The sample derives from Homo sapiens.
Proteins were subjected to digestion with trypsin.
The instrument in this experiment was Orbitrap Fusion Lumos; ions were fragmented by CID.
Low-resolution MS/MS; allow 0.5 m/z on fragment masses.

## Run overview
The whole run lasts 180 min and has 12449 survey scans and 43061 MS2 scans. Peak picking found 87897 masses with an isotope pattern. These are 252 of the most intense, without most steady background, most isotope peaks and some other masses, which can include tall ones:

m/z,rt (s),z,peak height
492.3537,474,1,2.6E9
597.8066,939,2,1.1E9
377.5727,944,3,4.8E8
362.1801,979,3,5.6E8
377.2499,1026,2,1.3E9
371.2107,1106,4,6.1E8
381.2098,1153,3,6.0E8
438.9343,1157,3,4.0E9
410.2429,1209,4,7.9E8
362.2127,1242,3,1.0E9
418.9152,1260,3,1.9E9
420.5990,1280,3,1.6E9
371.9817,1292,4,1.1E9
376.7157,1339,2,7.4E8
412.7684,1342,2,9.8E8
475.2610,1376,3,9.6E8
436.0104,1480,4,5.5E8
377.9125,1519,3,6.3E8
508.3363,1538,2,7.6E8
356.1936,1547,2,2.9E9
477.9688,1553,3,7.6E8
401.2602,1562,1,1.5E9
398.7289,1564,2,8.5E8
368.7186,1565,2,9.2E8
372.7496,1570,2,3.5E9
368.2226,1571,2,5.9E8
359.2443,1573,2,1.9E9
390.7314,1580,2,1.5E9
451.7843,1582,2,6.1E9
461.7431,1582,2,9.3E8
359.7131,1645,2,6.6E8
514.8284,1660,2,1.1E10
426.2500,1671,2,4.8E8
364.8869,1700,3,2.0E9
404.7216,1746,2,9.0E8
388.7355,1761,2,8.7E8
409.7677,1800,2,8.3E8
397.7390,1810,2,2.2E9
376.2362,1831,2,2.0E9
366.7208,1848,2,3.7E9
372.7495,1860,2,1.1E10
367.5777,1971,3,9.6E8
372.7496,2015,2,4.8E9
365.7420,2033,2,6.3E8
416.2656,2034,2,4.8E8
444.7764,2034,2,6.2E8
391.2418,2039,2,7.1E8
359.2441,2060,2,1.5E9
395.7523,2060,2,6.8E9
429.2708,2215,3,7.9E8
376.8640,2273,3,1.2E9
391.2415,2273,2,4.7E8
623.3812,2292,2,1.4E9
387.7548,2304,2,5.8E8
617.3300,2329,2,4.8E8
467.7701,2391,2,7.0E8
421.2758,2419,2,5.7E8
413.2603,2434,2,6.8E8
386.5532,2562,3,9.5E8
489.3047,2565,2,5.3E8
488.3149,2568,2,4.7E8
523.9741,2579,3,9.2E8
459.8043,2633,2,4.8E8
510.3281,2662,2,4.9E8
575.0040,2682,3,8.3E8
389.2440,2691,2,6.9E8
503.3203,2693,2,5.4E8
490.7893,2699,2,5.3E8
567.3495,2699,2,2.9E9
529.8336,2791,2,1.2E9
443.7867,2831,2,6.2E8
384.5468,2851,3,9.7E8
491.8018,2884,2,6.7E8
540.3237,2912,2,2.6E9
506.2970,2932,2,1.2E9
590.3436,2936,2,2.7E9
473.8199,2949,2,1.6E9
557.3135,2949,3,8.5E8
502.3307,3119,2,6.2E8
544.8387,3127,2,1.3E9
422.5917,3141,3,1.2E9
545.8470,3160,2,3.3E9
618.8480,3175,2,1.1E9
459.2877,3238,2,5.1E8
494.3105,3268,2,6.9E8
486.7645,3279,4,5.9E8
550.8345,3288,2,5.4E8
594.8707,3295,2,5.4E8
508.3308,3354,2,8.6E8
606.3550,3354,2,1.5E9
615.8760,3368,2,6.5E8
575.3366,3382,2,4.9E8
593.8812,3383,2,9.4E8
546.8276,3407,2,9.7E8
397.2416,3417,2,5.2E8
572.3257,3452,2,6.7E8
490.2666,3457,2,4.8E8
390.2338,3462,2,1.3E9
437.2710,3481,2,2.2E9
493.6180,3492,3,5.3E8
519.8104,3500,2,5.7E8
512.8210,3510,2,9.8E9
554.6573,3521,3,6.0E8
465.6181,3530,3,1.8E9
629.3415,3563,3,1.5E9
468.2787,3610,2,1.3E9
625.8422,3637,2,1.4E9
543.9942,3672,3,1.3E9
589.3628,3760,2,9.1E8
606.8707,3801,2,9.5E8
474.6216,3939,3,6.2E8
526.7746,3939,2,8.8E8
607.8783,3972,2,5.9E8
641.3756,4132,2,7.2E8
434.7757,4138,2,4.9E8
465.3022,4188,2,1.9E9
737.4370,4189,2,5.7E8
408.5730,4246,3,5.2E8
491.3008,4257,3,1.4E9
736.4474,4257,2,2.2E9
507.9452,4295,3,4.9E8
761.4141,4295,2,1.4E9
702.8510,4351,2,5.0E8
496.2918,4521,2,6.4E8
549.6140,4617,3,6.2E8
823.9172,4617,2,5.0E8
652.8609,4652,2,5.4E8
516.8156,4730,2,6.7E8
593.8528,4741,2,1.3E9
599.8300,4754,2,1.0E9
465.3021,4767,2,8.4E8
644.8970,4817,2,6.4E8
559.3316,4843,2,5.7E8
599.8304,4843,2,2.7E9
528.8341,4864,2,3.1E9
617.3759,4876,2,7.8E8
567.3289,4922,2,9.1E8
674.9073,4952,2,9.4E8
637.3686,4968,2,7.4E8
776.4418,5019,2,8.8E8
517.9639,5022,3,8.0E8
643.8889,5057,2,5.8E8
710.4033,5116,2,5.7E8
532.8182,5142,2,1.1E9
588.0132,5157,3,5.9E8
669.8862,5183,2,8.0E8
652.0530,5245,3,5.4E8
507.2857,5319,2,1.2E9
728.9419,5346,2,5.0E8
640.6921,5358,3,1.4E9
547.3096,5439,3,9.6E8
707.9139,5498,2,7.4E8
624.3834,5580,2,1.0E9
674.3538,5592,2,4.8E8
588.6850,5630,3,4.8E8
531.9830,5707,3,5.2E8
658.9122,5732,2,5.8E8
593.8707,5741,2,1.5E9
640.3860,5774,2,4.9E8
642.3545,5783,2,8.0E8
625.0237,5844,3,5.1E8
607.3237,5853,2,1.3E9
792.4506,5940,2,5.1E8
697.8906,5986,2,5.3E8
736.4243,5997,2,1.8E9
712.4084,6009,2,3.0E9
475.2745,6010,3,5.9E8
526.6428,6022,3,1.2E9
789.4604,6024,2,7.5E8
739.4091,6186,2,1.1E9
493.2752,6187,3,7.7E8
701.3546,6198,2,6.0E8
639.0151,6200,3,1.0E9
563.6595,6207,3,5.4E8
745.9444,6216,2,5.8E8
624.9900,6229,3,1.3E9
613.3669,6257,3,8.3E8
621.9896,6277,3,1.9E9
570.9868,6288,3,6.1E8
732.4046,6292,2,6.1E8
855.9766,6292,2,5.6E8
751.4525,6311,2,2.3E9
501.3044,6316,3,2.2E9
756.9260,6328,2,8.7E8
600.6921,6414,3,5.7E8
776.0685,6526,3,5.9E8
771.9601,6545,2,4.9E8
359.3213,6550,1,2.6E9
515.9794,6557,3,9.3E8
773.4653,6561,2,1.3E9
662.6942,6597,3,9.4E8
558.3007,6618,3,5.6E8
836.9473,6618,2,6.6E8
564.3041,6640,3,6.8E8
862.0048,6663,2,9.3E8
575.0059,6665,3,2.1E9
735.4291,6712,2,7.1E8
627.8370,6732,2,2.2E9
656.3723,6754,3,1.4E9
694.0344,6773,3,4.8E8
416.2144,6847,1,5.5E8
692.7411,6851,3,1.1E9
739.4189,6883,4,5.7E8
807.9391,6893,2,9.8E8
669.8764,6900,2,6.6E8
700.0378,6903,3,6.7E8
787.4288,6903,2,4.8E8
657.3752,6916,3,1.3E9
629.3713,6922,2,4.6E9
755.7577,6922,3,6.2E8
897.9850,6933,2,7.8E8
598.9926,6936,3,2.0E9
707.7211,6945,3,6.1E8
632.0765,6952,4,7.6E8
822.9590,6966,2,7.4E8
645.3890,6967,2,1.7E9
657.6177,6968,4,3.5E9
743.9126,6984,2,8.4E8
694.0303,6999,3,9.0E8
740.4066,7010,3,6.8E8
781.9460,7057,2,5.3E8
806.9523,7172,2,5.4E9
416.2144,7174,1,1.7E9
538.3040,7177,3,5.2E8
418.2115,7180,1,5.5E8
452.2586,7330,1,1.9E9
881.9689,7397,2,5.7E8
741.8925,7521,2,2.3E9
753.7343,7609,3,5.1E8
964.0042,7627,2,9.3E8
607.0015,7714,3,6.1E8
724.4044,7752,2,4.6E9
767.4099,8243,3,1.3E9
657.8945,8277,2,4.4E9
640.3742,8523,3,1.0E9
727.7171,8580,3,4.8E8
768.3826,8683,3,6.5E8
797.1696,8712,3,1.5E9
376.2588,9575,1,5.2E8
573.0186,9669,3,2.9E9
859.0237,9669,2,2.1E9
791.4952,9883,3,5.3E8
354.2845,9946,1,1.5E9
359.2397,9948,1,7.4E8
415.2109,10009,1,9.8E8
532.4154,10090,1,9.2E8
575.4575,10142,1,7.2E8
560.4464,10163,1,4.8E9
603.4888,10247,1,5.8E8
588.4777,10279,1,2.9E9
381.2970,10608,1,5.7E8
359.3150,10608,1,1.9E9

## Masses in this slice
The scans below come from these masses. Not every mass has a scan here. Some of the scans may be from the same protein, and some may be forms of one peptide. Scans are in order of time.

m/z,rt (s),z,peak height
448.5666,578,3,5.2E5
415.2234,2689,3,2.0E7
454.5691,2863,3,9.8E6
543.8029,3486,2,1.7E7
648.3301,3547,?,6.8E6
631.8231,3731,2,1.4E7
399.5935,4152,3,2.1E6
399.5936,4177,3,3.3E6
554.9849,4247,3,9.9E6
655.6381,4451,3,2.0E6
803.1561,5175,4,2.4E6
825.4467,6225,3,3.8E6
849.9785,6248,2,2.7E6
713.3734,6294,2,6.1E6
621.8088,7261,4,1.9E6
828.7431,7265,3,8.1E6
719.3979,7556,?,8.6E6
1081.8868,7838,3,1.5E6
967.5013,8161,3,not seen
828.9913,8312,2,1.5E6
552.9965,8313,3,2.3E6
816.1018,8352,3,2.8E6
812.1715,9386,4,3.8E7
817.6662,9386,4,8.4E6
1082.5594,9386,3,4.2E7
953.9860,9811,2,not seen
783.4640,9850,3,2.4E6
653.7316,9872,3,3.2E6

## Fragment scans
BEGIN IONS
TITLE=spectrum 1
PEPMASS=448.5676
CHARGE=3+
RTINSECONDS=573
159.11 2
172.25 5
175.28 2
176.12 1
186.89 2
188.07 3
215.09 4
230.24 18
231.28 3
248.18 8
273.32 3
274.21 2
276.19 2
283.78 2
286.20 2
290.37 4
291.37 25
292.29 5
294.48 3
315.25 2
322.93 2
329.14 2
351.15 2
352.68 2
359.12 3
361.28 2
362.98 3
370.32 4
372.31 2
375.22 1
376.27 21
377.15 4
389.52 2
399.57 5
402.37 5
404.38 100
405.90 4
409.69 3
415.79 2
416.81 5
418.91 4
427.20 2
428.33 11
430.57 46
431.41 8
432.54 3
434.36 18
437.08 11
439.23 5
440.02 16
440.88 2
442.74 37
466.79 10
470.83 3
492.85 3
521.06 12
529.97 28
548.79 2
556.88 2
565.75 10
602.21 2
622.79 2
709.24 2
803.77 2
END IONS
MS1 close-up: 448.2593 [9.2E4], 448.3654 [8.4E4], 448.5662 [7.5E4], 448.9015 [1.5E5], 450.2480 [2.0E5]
Rank 1: unknown

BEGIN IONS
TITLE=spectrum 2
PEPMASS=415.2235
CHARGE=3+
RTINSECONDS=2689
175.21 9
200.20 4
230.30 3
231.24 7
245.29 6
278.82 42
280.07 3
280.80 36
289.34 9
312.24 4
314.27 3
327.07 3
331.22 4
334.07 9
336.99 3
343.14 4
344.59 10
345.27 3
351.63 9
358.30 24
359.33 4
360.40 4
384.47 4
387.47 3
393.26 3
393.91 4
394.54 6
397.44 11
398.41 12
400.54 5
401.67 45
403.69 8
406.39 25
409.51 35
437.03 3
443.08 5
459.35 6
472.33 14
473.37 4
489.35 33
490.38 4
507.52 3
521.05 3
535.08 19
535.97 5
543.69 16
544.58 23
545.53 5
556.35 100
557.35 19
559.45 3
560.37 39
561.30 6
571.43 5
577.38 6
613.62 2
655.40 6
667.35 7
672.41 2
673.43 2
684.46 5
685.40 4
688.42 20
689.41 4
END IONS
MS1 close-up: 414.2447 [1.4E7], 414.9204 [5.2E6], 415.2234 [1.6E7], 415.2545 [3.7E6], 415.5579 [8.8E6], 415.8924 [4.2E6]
Rank 1: (tmt)-QMAQPFHR
Confidence: 99%
From: General transcription and DNA repair factor IIH helicase subunit XPD (ERCC2, P18074)
Peaks accounted for: y1 (175.21) | y4^2 (278.82) | b3^2 (280.80) | y2 (312.24) | b4^2 (344.59) | b1 (358.30) | b1 isotope (359.33) | precursor-H2O^3 (409.51) | y3 (459.35) | b2-NH3 (472.33) | b2-NH3 isotope (473.37) | b2 (489.35) | b2 isotope (490.38) | y4 (556.35) | y4 isotope (557.35) | b3 (560.37) | b3 isotope (561.30) | y5 (684.46) | b4 (688.42) | b4 isotope (689.41)

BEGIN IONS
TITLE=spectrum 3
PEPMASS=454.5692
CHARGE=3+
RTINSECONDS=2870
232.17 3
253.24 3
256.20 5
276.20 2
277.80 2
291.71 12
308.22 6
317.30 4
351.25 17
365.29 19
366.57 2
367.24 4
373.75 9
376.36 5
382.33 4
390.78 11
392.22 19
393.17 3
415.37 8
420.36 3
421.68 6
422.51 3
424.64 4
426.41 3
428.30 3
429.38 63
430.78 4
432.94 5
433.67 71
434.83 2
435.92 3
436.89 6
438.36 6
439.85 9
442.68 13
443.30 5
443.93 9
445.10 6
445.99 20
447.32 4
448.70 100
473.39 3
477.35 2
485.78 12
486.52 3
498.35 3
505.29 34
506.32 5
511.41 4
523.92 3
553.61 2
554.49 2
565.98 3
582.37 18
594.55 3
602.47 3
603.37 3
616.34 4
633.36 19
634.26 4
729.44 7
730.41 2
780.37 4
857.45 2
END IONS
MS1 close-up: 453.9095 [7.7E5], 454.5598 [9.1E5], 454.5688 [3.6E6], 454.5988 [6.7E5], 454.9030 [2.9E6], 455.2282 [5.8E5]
Rank 1: (tmt)-HSGAFQLC(cam)GR
Confidence: 99%
From: E3 ubiquitin-protein ligase UBR1 (UBR1, Q8IWV7)
Peaks accounted for: y2 (232.17) | b4^2 (291.71) | y5^2 (317.30) | b5^2 (365.29) | b1 (367.24) | y6^2 (390.78) | y3 (392.22) | y3 isotope (393.17) | b6^2 (429.38) | precursor-H2O^3 (448.70) | b7^2 (485.78) | y9^2 (498.35) | y4 (505.29) | y4 isotope (506.32) | b3 (511.41) | b4 (582.37) | y5 (633.36) | y5 isotope (634.26) | b5 (729.44) | b5 isotope (730.41) | y6 (780.37) | b6 (857.45)

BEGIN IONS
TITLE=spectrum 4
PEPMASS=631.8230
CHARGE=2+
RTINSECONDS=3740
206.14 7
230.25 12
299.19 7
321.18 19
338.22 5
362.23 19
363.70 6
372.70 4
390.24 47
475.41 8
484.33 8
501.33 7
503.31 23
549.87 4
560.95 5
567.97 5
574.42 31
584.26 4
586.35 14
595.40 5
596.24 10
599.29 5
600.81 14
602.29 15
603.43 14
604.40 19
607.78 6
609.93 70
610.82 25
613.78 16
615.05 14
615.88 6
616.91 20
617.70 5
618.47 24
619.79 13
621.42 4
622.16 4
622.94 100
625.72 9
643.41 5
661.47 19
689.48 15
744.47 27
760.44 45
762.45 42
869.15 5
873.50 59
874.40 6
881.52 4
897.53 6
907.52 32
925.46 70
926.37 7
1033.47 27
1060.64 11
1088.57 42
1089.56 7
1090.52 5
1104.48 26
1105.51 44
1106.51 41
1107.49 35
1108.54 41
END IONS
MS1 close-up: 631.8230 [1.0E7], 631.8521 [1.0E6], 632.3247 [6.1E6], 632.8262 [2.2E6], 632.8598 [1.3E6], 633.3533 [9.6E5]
Rank 1: (tmt)-C(cam)IASTYYR
Confidence: 99%
From: Ras-related protein Rab-34 (RAB34, Q9BZG1)
Peaks accounted for: y2-NH3 (321.18) | y2 (338.22) | a1 (362.23) | b1 (390.24) | a2 (475.41) | y3-NH3 (484.33) | y3 (501.33) | b2 (503.31) | b3 (574.42) | y4-H2O (584.26) | y4 (602.29) | precursor-H2O^2 (622.94) | b4-H2O (643.41) | b4 (661.47) | y5 (689.48) | b5-H2O (744.47) | y6 (760.44) | b5 (762.45) | y7 (873.50) | y7 isotope (874.40) | a6 (897.53) | b6-H2O (907.52) | b6 (925.46) | b6 isotope (926.37) | b7 (1088.57) | b7 isotope (1089.56)

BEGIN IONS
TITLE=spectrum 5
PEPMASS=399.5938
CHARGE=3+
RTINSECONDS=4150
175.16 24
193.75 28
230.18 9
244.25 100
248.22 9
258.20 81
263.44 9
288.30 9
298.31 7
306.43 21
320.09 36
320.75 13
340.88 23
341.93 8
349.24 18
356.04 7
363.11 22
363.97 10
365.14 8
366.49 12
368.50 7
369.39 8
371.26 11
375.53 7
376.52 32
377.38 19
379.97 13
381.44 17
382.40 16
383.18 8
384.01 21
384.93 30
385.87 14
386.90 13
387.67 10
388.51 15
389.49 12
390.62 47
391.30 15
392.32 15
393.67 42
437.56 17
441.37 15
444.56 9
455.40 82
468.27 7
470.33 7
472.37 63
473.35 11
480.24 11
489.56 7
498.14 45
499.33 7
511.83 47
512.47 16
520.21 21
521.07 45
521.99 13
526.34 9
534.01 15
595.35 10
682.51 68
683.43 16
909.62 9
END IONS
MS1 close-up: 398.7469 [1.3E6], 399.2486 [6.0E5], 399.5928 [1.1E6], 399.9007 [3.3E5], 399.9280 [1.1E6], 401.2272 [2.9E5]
Rank 1: (tmt)-REPIALIR
Confidence: 80%
From: Centrosomal protein of 192 kDa (CEP192, Q8TEP8), if the peptide is right
Peaks accounted for: y1 (175.16) | b1^2 (193.75) | b2^2 (258.20) | y2 (288.30) | b4^2 (363.11) | precursor-H2O^3 (393.67) | b6^2 (455.40) | y4 (472.37) | y4 isotope (473.35) | b7^2 (511.83) | b3-NH3 (595.35) | y6 (682.51) | y6 isotope (683.43) | b6 (909.62)

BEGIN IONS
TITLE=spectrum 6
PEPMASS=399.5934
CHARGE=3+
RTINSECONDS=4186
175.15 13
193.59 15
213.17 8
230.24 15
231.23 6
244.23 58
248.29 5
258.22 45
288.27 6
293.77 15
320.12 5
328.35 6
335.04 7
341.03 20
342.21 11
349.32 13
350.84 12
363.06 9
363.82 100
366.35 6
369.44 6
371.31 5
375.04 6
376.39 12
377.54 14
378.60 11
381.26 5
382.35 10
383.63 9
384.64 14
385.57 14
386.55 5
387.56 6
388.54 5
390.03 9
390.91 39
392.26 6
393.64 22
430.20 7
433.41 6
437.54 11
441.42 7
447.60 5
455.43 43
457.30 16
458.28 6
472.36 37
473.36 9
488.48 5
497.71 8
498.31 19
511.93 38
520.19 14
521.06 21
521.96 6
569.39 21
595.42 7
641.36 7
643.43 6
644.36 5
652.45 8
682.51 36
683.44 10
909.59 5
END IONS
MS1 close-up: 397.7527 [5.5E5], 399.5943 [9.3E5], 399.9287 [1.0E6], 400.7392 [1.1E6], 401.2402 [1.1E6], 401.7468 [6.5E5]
Rank 1: (tmt)-REPIALIR
Confidence: 55%
From: Centrosomal protein of 192 kDa (CEP192, Q8TEP8), if the peptide is right
Peaks accounted for: y1 (175.15) | b1^2 (193.59) | b2^2 (258.22) | y2 (288.27) | b5-H2O^2 (390.03) | precursor-H2O^3 (393.64) | b6^2 (455.43) | y4 (472.36) | y4 isotope (473.36) | b2-NH3 (498.31) | b7^2 (511.93) | b3-NH3 (595.42) | y6 (682.51) | y6 isotope (683.44) | b6 (909.59)

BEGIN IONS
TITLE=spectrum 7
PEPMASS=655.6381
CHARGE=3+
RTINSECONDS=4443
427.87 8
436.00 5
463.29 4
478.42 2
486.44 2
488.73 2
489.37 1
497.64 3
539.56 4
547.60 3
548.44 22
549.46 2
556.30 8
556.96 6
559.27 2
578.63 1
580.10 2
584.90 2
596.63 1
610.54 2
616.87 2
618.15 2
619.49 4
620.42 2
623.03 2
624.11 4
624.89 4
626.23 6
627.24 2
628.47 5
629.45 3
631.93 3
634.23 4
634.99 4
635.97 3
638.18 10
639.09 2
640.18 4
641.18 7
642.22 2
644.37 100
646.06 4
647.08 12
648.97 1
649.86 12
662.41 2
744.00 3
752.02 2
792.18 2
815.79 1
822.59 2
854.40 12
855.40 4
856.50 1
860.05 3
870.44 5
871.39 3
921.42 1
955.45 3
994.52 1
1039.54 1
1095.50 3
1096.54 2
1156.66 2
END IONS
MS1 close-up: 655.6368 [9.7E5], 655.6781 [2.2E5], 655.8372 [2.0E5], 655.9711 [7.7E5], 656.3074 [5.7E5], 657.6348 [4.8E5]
Rank 1: (tmt)-TPMYGSQTPM(ox)YGSGSR
Confidence: 90%
From: Transcription elongation factor SPT5 (SUPT5H, O00267)
Peaks accounted for: y5 (463.29) | b8^2 (548.44) | b3 (559.27) | y6 (626.23) | y6 isotope (627.24) | precursor-H2O^3 (649.86) | y8 (870.44) | y8 isotope (871.39) | b8 (1095.50) | b8 isotope (1096.54)

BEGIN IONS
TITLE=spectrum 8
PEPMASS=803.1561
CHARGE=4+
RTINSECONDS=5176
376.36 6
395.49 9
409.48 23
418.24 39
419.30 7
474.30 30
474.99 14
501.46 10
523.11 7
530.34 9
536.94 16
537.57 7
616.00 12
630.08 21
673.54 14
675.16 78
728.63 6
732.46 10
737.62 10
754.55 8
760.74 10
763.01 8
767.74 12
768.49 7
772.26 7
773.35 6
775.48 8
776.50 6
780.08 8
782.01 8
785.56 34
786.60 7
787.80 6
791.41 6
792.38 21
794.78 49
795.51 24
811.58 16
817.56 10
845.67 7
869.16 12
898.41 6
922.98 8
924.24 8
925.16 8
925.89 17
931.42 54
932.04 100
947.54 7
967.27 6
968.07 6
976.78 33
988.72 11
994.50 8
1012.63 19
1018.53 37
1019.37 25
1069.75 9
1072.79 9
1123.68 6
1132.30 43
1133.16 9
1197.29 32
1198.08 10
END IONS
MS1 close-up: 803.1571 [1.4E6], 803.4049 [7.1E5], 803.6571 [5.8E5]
Rank 1: (tmt)-K(tmt)TEPSAWSQDTGDANTN(deam)GK(tmt)DWGR
Confidence: 95%
From: Protein LYRIC (MTDH, Q86UE4)
Peaks accounted for: b3^2 (409.48) | y3 (418.24) | y3 isotope (419.30) | y6^2 (474.30) | b5^2 (501.46) | b6^2 (536.94) | b7^2 (630.08) | b8^2 (673.54) | y10^2 (675.16) | y11^2 (732.46) | b9^2 (737.62) | b10^2 (794.78) | y13^2 (811.58) | b3 (817.56) | b11^2 (845.67) | y14^2 (869.16) | b13^2 (931.42) | y6 (947.54) | y16^2 (976.78) | b22^3 (1012.63) | y17^2 (1069.75) | b6 (1072.79) | b17^2 (1132.30) | y20^2 (1197.29)

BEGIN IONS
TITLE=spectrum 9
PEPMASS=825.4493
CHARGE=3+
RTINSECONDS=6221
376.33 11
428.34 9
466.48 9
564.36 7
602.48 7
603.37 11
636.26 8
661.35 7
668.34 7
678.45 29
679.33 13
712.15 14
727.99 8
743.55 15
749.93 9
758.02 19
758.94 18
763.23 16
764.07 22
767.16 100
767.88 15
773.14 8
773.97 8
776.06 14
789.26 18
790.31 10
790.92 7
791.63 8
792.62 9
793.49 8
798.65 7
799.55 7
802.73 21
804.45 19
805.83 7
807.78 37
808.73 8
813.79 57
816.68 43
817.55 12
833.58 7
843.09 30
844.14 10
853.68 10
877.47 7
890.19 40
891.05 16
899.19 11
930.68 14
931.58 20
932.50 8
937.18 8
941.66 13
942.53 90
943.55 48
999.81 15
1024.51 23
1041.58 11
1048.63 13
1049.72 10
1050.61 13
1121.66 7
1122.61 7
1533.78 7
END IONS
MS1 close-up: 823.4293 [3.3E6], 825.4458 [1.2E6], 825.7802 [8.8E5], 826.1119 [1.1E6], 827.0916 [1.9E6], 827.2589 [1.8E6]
Rank 1: (tmt)-QGSNNIVPNSINDTINSTK(tmt)
Confidence: 90%
From: Host cell factor 2 (HCFC2, Q9Y5Z7)
Peaks accounted for: y1 (376.33) | y3 (564.36) | b11-H2O^2 (668.34) | y4 (678.45) | y4 isotope (679.33) | y12-H2O^2 (758.02) | y12^2 (767.16) | y5 (791.63) | y13^2 (816.68) | b14-H2O^2 (833.58) | b15-H2O^2 (890.19) | b15^2 (899.19) | b7 (942.53) | b7 isotope (943.55) | b17^2 (999.81) | y8 (1121.66)

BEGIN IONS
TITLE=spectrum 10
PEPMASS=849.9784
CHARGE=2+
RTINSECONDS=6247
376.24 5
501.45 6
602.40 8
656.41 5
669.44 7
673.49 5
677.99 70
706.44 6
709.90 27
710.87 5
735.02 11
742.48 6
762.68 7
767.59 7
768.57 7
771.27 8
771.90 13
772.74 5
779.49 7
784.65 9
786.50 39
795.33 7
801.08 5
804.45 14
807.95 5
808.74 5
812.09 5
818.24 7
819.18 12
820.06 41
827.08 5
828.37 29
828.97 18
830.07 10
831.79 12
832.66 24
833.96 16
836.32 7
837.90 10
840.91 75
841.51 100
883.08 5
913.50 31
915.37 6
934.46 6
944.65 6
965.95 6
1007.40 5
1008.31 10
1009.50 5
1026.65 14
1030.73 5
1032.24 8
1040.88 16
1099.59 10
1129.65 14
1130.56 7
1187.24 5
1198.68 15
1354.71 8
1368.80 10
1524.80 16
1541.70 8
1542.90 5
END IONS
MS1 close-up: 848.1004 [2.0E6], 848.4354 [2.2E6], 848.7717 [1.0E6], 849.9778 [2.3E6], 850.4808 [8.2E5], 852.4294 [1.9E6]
Rank 1: (tmt)-DRVLAELPQC(cam)LR
Confidence: 99%
From: Ras-related protein Rab-34 (RAB34, Q9BZG1)
Peaks accounted for: b2 (501.45) | y5-NH3 (656.41) | y5 (673.49) | y11^2 (677.99) | b10^2 (706.44) | b5-NH3 (767.59) | b5 (784.65) | y6 (786.50) | precursor-H2O^2 (840.91) | b6 (913.50) | y7 (915.37) | b7 (1026.65) | y9 (1099.59) | y10 (1198.68) | y11 (1354.71) | b11 (1524.80)

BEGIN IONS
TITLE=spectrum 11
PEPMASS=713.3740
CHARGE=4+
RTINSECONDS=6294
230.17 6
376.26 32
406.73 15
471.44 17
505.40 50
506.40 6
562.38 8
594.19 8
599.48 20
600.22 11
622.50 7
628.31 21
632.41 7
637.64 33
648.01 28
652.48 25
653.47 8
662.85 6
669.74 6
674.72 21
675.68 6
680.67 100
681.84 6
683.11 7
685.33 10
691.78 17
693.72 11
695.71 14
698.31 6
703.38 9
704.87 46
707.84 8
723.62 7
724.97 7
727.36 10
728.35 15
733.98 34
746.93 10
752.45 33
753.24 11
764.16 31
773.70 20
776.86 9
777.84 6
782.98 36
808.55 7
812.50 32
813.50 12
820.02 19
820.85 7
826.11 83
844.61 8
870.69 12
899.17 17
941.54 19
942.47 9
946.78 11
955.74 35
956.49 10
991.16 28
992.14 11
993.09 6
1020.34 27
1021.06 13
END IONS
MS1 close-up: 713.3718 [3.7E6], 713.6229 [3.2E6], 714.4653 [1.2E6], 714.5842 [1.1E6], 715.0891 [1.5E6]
Rank 1: (tmt)-K(tmt)HDIMIQEN(deam)GNGLEC(cam)FEK(tmt)
Confidence: 70%
Not ruled out: (tmt)-K(tmt)HDIMIQENGN(deam)GLEC(cam)FEK(tmt) (prob. 20%)
From: Amidophosphoribosyltransferase (PPAT, Q06203)
Peaks accounted for, assuming the first: y1 (376.26) | y4^2 (406.73) | y5^2 (471.44) | y2 (505.40) | y2 isotope (506.40) | b13^3 (637.64) | y3 (652.48) | y3 isotope (653.47) | b14^3 (680.67) | b15^3 (733.98) | y11^2 (764.16) | b16^3 (782.98) | y4 (812.50) | b17^3 (826.11) | b11^2 (870.69) | b12^2 (899.17) | y5 (941.54) | y5 isotope (942.47) | b13-H2O^2 (946.78) | b13^2 (955.74) | b14^2 (1020.34)

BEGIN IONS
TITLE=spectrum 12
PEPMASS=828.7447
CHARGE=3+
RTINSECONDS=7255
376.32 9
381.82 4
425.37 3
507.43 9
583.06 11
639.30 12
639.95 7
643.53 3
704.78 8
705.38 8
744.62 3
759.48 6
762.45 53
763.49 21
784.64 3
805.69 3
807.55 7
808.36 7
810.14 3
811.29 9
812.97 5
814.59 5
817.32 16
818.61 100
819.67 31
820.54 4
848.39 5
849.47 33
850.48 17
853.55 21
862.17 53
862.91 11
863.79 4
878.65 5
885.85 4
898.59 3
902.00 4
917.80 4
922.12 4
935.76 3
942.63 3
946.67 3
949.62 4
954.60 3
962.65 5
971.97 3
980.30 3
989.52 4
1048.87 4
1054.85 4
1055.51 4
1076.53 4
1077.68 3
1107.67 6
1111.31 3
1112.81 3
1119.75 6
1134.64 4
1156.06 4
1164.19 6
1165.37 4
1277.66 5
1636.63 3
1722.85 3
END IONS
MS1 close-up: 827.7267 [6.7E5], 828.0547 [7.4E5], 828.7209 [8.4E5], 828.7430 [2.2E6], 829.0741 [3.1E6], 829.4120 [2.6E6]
Rank 1: (tmt)-C(cam)SAEEATEGLMNLSPSAMK(tmt)
Confidence: 99%
From: Phosphorylase b kinase regulatory subunit alpha, skeletal muscle isoform (PHKA1, P46020)
Peaks accounted for: y1 (376.32) | y5^2 (381.82) | y6^2 (425.37) | y2 (507.43) | b9^2 (583.06) | b10^2 (639.30) | b11^2 (704.78) | y5 (762.45) | y5 isotope (763.49) | b13^2 (818.61) | y6 (849.47) | y6 isotope (850.48) | b14^2 (862.17) | y7 (962.65) | b17^2 (989.52) | y8 (1076.53) | y8 isotope (1077.68) | b8 (1107.67) | b10 (1277.66) | b14 (1722.85)

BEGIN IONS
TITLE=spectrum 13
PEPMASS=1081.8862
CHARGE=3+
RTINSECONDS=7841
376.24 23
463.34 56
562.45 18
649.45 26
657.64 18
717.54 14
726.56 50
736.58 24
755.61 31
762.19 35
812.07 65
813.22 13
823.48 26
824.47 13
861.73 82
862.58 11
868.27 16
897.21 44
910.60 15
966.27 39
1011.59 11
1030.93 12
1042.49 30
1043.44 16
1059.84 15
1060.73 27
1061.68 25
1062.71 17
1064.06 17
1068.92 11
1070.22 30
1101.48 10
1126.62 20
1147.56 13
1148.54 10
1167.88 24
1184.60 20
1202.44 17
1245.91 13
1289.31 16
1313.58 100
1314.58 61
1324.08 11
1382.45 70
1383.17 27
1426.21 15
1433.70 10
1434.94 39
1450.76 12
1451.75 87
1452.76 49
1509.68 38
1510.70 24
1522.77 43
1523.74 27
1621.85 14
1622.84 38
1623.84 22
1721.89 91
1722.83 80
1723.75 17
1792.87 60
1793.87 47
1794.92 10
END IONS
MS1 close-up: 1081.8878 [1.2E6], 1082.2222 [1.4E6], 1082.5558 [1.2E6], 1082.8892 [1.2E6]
Rank 1: (tmt)-YSFWDQQEPVIVAPEVDTSSSSVSK(tmt)
Confidence: 99%
From: Kinesin-like protein KIF13B (KIF13B, Q9NQT8)
Peaks accounted for: y1 (376.24) | y2 (463.34) | y3 (562.45) | y4 (649.45) | y12-H2O^2 (717.54) | y12^2 (726.56) | y5 (736.58) | b10^2 (755.61) | y13^2 (762.19) | y6 (823.48) | y6 isotope (824.47) | b12^2 (861.73) | y15^2 (868.27) | b13^2 (897.21) | y7 (910.60) | y17^2 (966.27) | y8 (1011.59) | y18^2 (1030.93) | b16^2 (1059.84) | y9 (1126.62) | b18^2 (1167.88) | b7 (1184.60) | b21-H2O^2 (1289.31) | b8 (1313.58) | b8 isotope (1314.58) | y23^2 (1383.17) | y12-H2O (1433.70) | b24^2 (1434.94) | y12 (1451.75) | y12 isotope (1452.76) | b10 (1509.68) | b10 isotope (1510.70) | y13 (1522.77) | y13 isotope (1523.74) | y14 (1621.85) | b11 (1622.84) | b11 isotope (1623.84) | b12 (1721.89) | b12 isotope (1722.83) | b13 (1792.87) | b13 isotope (1793.87)

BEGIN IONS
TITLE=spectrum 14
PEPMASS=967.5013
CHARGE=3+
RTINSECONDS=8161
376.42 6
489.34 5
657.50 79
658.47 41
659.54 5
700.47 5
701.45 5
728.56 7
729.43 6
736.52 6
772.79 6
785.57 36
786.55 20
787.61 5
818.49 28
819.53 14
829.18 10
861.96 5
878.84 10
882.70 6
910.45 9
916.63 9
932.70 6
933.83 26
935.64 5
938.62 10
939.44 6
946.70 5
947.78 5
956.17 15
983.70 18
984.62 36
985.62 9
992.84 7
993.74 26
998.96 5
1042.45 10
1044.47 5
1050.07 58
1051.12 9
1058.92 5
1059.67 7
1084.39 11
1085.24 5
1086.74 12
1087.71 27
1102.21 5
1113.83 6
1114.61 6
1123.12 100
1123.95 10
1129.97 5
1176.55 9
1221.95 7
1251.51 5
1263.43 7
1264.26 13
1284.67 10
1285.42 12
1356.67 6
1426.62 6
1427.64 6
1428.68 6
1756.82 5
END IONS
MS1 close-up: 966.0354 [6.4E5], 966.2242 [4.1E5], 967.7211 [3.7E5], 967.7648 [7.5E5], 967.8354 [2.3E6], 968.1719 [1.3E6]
Rank 1: (tmt)-MEEAQPEMGPDVLVQTMGAPALK(tmt)
Confidence: 90%
From: Kinesin-like protein KIF13B (KIF13B, Q9NQT8)
Peaks accounted for: y1 (376.42) | y2 (489.34) | y4 (657.50) | y4 isotope (658.47) | y5 (728.56) | y6 (785.57) | b5 (818.49) | b5 isotope (819.53) | b13^2 (829.18) | b14^2 (878.84) | y7 (916.63) | b15-H2O^2 (933.83) | y17^2 (993.74) | y18^2 (1042.45) | b7 (1044.47) | b22^2 (1263.43) | b11-H2O (1426.62)

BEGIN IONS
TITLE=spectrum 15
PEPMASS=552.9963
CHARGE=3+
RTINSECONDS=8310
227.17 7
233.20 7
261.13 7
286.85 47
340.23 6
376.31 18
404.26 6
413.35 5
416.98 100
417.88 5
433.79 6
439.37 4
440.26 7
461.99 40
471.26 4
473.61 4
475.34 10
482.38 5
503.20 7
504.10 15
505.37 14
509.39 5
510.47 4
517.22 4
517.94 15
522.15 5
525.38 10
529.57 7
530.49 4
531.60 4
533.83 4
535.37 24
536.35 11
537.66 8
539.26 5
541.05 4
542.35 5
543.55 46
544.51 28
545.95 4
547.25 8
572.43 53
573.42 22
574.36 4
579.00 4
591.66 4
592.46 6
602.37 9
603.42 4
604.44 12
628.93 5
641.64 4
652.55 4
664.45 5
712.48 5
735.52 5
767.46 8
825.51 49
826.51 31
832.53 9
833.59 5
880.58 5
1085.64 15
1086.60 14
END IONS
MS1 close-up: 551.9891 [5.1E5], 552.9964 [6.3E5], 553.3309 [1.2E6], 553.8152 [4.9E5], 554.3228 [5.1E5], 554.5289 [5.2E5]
Rank 1: (tmt)-FSFTLPYPVK(tmt)
Confidence: 99%
From: Very-long-chain (3R)-3-hydroxyacyl-CoA dehydratase 3 (HACD3, Q9P035)
Peaks accounted for: y3^2 (286.85) | y1 (376.31) | b5^2 (413.35) | y5^2 (416.98) | b6^2 (461.99) | y2 (475.34) | b7^2 (543.55) | precursor-H2O^3 (547.25) | y3 (572.43) | y3 isotope (573.42) | b4 (712.48) | y4 (735.52) | b5 (825.51) | b5 isotope (826.51) | y5 (832.53) | y5 isotope (833.59) | b7 (1085.64)

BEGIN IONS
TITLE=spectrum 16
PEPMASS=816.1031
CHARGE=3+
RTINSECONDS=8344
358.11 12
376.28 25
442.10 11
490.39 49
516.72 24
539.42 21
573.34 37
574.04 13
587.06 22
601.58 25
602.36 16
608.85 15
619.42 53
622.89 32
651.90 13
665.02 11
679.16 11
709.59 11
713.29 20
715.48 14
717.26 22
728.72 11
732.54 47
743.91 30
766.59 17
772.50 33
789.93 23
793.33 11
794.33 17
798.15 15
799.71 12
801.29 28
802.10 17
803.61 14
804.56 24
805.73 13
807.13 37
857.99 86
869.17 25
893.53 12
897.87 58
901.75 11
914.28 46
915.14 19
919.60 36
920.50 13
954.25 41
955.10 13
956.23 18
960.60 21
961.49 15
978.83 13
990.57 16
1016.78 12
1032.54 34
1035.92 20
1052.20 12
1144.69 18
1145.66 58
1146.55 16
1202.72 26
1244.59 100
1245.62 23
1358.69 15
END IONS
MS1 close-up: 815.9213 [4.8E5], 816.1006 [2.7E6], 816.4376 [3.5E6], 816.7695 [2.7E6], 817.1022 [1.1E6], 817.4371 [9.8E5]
Rank 1: (tmt)-YFEEYALVNQDILENK(tmt)
Confidence: 99%
From: DNA primase small subunit (PRIM1, P49642)
Peaks accounted for: y1 (376.28) | y2 (490.39) | b7^2 (573.34) | y3 (619.42) | b8^2 (622.89) | y4-NH3 (715.48) | y4 (732.54) | b10^2 or y11^2 (743.91) | b12^2 (857.99) | b13^2 (914.28) | y14^2 (954.25) | y6 (960.60) | b6 (1032.54) | b7 (1145.66) | b7 isotope (1146.55) | y8 (1202.72) | b8 (1244.59) | b8 isotope (1245.62) | b9 (1358.69)

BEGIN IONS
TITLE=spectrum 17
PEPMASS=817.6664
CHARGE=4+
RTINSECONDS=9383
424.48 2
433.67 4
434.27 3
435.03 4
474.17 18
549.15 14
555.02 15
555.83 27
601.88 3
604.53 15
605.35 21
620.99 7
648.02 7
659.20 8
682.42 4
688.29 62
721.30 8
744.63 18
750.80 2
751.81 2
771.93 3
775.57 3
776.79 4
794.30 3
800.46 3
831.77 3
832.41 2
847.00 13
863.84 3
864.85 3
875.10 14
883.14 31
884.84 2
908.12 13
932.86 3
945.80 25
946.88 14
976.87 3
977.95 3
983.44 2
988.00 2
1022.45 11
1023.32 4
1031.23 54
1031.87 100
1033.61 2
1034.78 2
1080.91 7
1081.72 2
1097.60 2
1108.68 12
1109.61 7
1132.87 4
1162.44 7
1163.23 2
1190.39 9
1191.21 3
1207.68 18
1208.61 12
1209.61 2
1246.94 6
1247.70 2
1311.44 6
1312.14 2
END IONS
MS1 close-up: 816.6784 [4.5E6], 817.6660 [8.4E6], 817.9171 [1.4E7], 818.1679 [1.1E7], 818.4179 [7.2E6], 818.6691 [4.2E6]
Rank 1: (tmt)-DQFPEVYVPTVFENYIADIEVDGK(tmt), carrying a sodium ion in place of a proton (+21.982 Da) at an undetermined site
Confidence: 40%
From: Rho-related GTP-binding protein RhoC (RHOC, P08134), if the peptide is right
Peaks accounted for: b7^2 (555.02) | b8^2 (604.53) | y11^2 (744.63) | b6 (945.80) | b6 isotope (946.88) | y16^2 (1031.23) | y8 (1097.60) | b7 (1108.68) | b7 isotope (1109.61) | y18^2 (1162.44) | b18^2 (1190.39) | b8 (1207.68) | b8 isotope (1208.61) | b19^2 (1246.94) | b20^2 (1311.44)

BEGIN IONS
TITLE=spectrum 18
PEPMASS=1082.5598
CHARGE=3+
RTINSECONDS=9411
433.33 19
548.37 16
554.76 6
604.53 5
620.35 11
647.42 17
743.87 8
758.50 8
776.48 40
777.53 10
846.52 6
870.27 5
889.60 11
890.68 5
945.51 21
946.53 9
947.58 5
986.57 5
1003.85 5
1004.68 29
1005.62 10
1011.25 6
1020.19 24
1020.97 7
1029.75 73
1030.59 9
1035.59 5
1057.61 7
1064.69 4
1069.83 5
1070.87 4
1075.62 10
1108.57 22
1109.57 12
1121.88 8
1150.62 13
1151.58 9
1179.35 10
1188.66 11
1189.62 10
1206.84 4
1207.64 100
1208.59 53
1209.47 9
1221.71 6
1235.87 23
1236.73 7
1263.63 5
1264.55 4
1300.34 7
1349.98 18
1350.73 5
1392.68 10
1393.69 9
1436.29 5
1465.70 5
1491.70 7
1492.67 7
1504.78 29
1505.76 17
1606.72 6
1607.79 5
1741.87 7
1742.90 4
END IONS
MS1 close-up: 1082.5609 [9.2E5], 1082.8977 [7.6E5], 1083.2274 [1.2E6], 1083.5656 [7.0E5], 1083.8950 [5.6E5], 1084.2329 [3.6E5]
Rank 1: (tmt)-DQFPEVYVPTVFENYIADIEVDGK(tmt)
Confidence: 99%
From: Rho-related GTP-binding protein RhoC (RHOC, P08134)
Peaks accounted for: y2 (433.33) | y3 (548.37) | b3 (620.35) | y4 (647.42) | y5-H2O (758.50) | y5 (776.48) | y5 isotope (777.53) | b5 (846.52) | y6 (889.60) | y6 isotope (890.68) | b6 (945.51) | b6 isotope (946.53) | y7-H2O (986.57) | y7 (1004.68) | y7 isotope (1005.62) | y16-H2O^2 (1011.25) | y16^2 (1020.19) | b15^2 (1029.75) | y8-H2O (1057.61) | y17^2 (1069.83) | y8 (1075.62) | b7 (1108.57) | b7 isotope (1109.57) | b17^2 (1121.88) | b18^2 (1179.35) | y9 (1188.66) | b8 (1207.64) | b8 isotope (1208.59) | b19^2 (1235.87) | b20^2 (1300.34) | b21^2 (1349.98) | y11 (1465.70) | b11 (1504.78) | b11 isotope (1505.76) | y13 (1741.87) | y13 isotope (1742.90)

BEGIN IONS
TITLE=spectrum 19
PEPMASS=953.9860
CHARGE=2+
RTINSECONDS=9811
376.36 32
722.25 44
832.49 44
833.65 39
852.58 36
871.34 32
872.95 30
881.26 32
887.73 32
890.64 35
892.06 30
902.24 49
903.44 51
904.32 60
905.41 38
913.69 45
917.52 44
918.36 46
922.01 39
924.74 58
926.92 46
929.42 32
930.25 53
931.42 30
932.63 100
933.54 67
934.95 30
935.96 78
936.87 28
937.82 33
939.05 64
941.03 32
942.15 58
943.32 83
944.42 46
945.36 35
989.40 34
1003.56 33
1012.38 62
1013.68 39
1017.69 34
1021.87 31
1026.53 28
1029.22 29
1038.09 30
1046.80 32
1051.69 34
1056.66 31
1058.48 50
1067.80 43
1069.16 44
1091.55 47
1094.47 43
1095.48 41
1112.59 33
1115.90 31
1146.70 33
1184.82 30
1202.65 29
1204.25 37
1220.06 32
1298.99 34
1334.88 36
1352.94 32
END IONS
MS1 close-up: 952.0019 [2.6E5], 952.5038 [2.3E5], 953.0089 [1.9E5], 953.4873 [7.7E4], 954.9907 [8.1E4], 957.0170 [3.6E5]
Rank 1: not identified

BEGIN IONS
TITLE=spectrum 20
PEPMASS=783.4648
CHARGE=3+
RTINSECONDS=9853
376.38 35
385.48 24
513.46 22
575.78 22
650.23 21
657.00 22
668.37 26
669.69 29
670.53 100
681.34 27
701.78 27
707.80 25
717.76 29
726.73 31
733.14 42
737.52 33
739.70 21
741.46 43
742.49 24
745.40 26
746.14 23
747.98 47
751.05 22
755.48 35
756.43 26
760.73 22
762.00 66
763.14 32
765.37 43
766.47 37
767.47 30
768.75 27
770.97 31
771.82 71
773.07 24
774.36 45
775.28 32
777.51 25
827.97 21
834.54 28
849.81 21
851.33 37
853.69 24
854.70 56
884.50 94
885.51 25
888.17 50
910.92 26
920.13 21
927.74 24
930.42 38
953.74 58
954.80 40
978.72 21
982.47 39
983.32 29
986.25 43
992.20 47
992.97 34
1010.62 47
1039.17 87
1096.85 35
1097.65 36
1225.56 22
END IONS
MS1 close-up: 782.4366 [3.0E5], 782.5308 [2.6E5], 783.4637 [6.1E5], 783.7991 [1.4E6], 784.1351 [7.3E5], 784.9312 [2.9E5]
Rank 1: (tmt)-VLLWLVGLQNVFSHQLPR
Confidence: 99%
From: Histone acetyltransferase KAT2A (KAT2A, Q92830)
Peaks accounted for: y3 (385.48) | y4 (513.46) | y5 (650.23) | b11^2 (733.14) | y6 (737.52) | b4 (741.46) | b4 isotope (742.49) | y13^2 (747.98) | precursor-H2O^3 (777.51) | b5 (854.70) | y7 (884.50) | y7 isotope (885.51) | b6 (953.74) | b6 isotope (954.80) | b15^2 (982.47) | b7 or y17^2 (1010.62) | b16^2 (1039.17) | y9 (1097.65) | y10 (1225.56)

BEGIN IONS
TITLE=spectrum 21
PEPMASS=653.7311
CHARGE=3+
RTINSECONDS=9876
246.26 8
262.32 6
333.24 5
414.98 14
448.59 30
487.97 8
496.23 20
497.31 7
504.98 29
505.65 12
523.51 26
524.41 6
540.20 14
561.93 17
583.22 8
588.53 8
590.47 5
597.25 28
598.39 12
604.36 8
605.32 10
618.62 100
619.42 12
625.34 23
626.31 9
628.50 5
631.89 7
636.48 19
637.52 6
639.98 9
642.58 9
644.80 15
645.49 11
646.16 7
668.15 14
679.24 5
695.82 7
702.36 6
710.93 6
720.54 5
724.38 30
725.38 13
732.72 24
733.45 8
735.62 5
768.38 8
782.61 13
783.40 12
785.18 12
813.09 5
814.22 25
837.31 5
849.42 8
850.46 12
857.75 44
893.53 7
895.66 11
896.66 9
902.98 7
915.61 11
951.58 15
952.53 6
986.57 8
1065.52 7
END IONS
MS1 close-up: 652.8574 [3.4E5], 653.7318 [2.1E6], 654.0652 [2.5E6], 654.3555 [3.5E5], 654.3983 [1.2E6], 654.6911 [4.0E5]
Rank 1: (tmt)-VLGLGLLINLVEYSAR
Confidence: 99%
From: Wings apart-like protein homolog (WAPL, Q7Z5K2)
Peaks accounted for: y2 (246.26) | y3 (333.24) | y4 (496.23) | y4 isotope (497.31) | b8^2 (504.98) | b9^2 (561.93) | b10^2 (618.62) | y5 (625.34) | y5 isotope (626.31) | y11^2 (646.16) | b11^2 (668.15) | y6 (724.38) | y6 isotope (725.38) | b12^2 (732.72) | b6 (782.61) | b13^2 (814.22) | b14^2 (857.75) | b7 (895.66) | y8 (951.58) | y8 isotope (952.53)

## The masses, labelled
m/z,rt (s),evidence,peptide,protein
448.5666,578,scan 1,unknown,-
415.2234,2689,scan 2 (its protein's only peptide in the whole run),(tmt)-QMAQPFHR,ERCC2 (rests on one peptide)
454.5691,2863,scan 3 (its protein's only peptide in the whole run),(tmt)-HSGAFQLC(cam)GR,UBR1 (rests on one peptide)
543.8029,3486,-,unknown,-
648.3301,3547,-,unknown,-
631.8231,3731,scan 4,(tmt)-C(cam)IASTYYR,RAB34
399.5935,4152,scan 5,(tmt)-REPIALIR (uncertain),"CEP192, if the peptide is right"
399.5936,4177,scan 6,(tmt)-REPIALIR (uncertain),"CEP192, if the peptide is right"
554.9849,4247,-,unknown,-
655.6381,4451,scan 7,(tmt)-TPMYGSQTPM(ox)YGSGSR,SUPT5H
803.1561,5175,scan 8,(tmt)-K(tmt)TEPSAWSQDTGDANTN(deam)GK(tmt)DWGR,MTDH
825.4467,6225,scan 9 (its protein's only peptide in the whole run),(tmt)-QGSNNIVPNSINDTINSTK(tmt),HCFC2 (rests on one peptide)
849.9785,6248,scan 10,(tmt)-DRVLAELPQC(cam)LR,RAB34
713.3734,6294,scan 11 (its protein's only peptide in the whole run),(tmt)-K(tmt)HDIMIQEN(deam)GNGLEC(cam)FEK(tmt) (site uncertain),PPAT (rests on one peptide)
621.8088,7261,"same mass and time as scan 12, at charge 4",(tmt)-C(cam)SAEEATEGLMNLSPSAMK(tmt),PHKA1
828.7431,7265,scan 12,(tmt)-C(cam)SAEEATEGLMNLSPSAMK(tmt),PHKA1
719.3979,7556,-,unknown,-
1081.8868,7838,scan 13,(tmt)-YSFWDQQEPVIVAPEVDTSSSSVSK(tmt),KIF13B
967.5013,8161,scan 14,(tmt)-MEEAQPEMGPDVLVQTMGAPALK(tmt),KIF13B
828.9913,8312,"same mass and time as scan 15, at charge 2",(tmt)-FSFTLPYPVK(tmt),HACD3
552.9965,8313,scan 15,(tmt)-FSFTLPYPVK(tmt),HACD3
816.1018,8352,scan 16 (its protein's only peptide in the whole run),(tmt)-YFEEYALVNQDILENK(tmt),PRIM1 (rests on one peptide)
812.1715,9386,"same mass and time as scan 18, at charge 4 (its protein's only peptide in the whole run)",(tmt)-DQFPEVYVPTVFENYIADIEVDGK(tmt),RHOC (rests on one peptide)
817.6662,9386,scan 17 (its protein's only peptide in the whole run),"(tmt)-DQFPEVYVPTVFENYIADIEVDGK(tmt), carrying a sodium ion in place of a proton (+21.982 Da) at an undetermined site (only a guess)","RHOC, if the peptide is right (rests on one peptide)"
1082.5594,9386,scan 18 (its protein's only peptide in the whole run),(tmt)-DQFPEVYVPTVFENYIADIEVDGK(tmt),RHOC (rests on one peptide)
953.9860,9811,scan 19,unknown,-
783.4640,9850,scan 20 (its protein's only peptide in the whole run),(tmt)-VLLWLVGLQNVFSHQLPR,KAT2A (rests on one peptide)
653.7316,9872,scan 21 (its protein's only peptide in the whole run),(tmt)-VLGLGLLINLVEYSAR,WAPL (rests on one peptide)

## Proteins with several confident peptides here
- Scans 4 and 10: 2 peptides of Ras-related protein Rab-34 (RAB34, Q9BZG1). These scans cover residues 10-21 and 116-123 of its 259 residues.
- Scans 13 and 14: 2 peptides of Kinesin-like protein KIF13B (KIF13B, Q9NQT8). These scans cover residues 892-916 and 1505-1527 of its 1826 residues.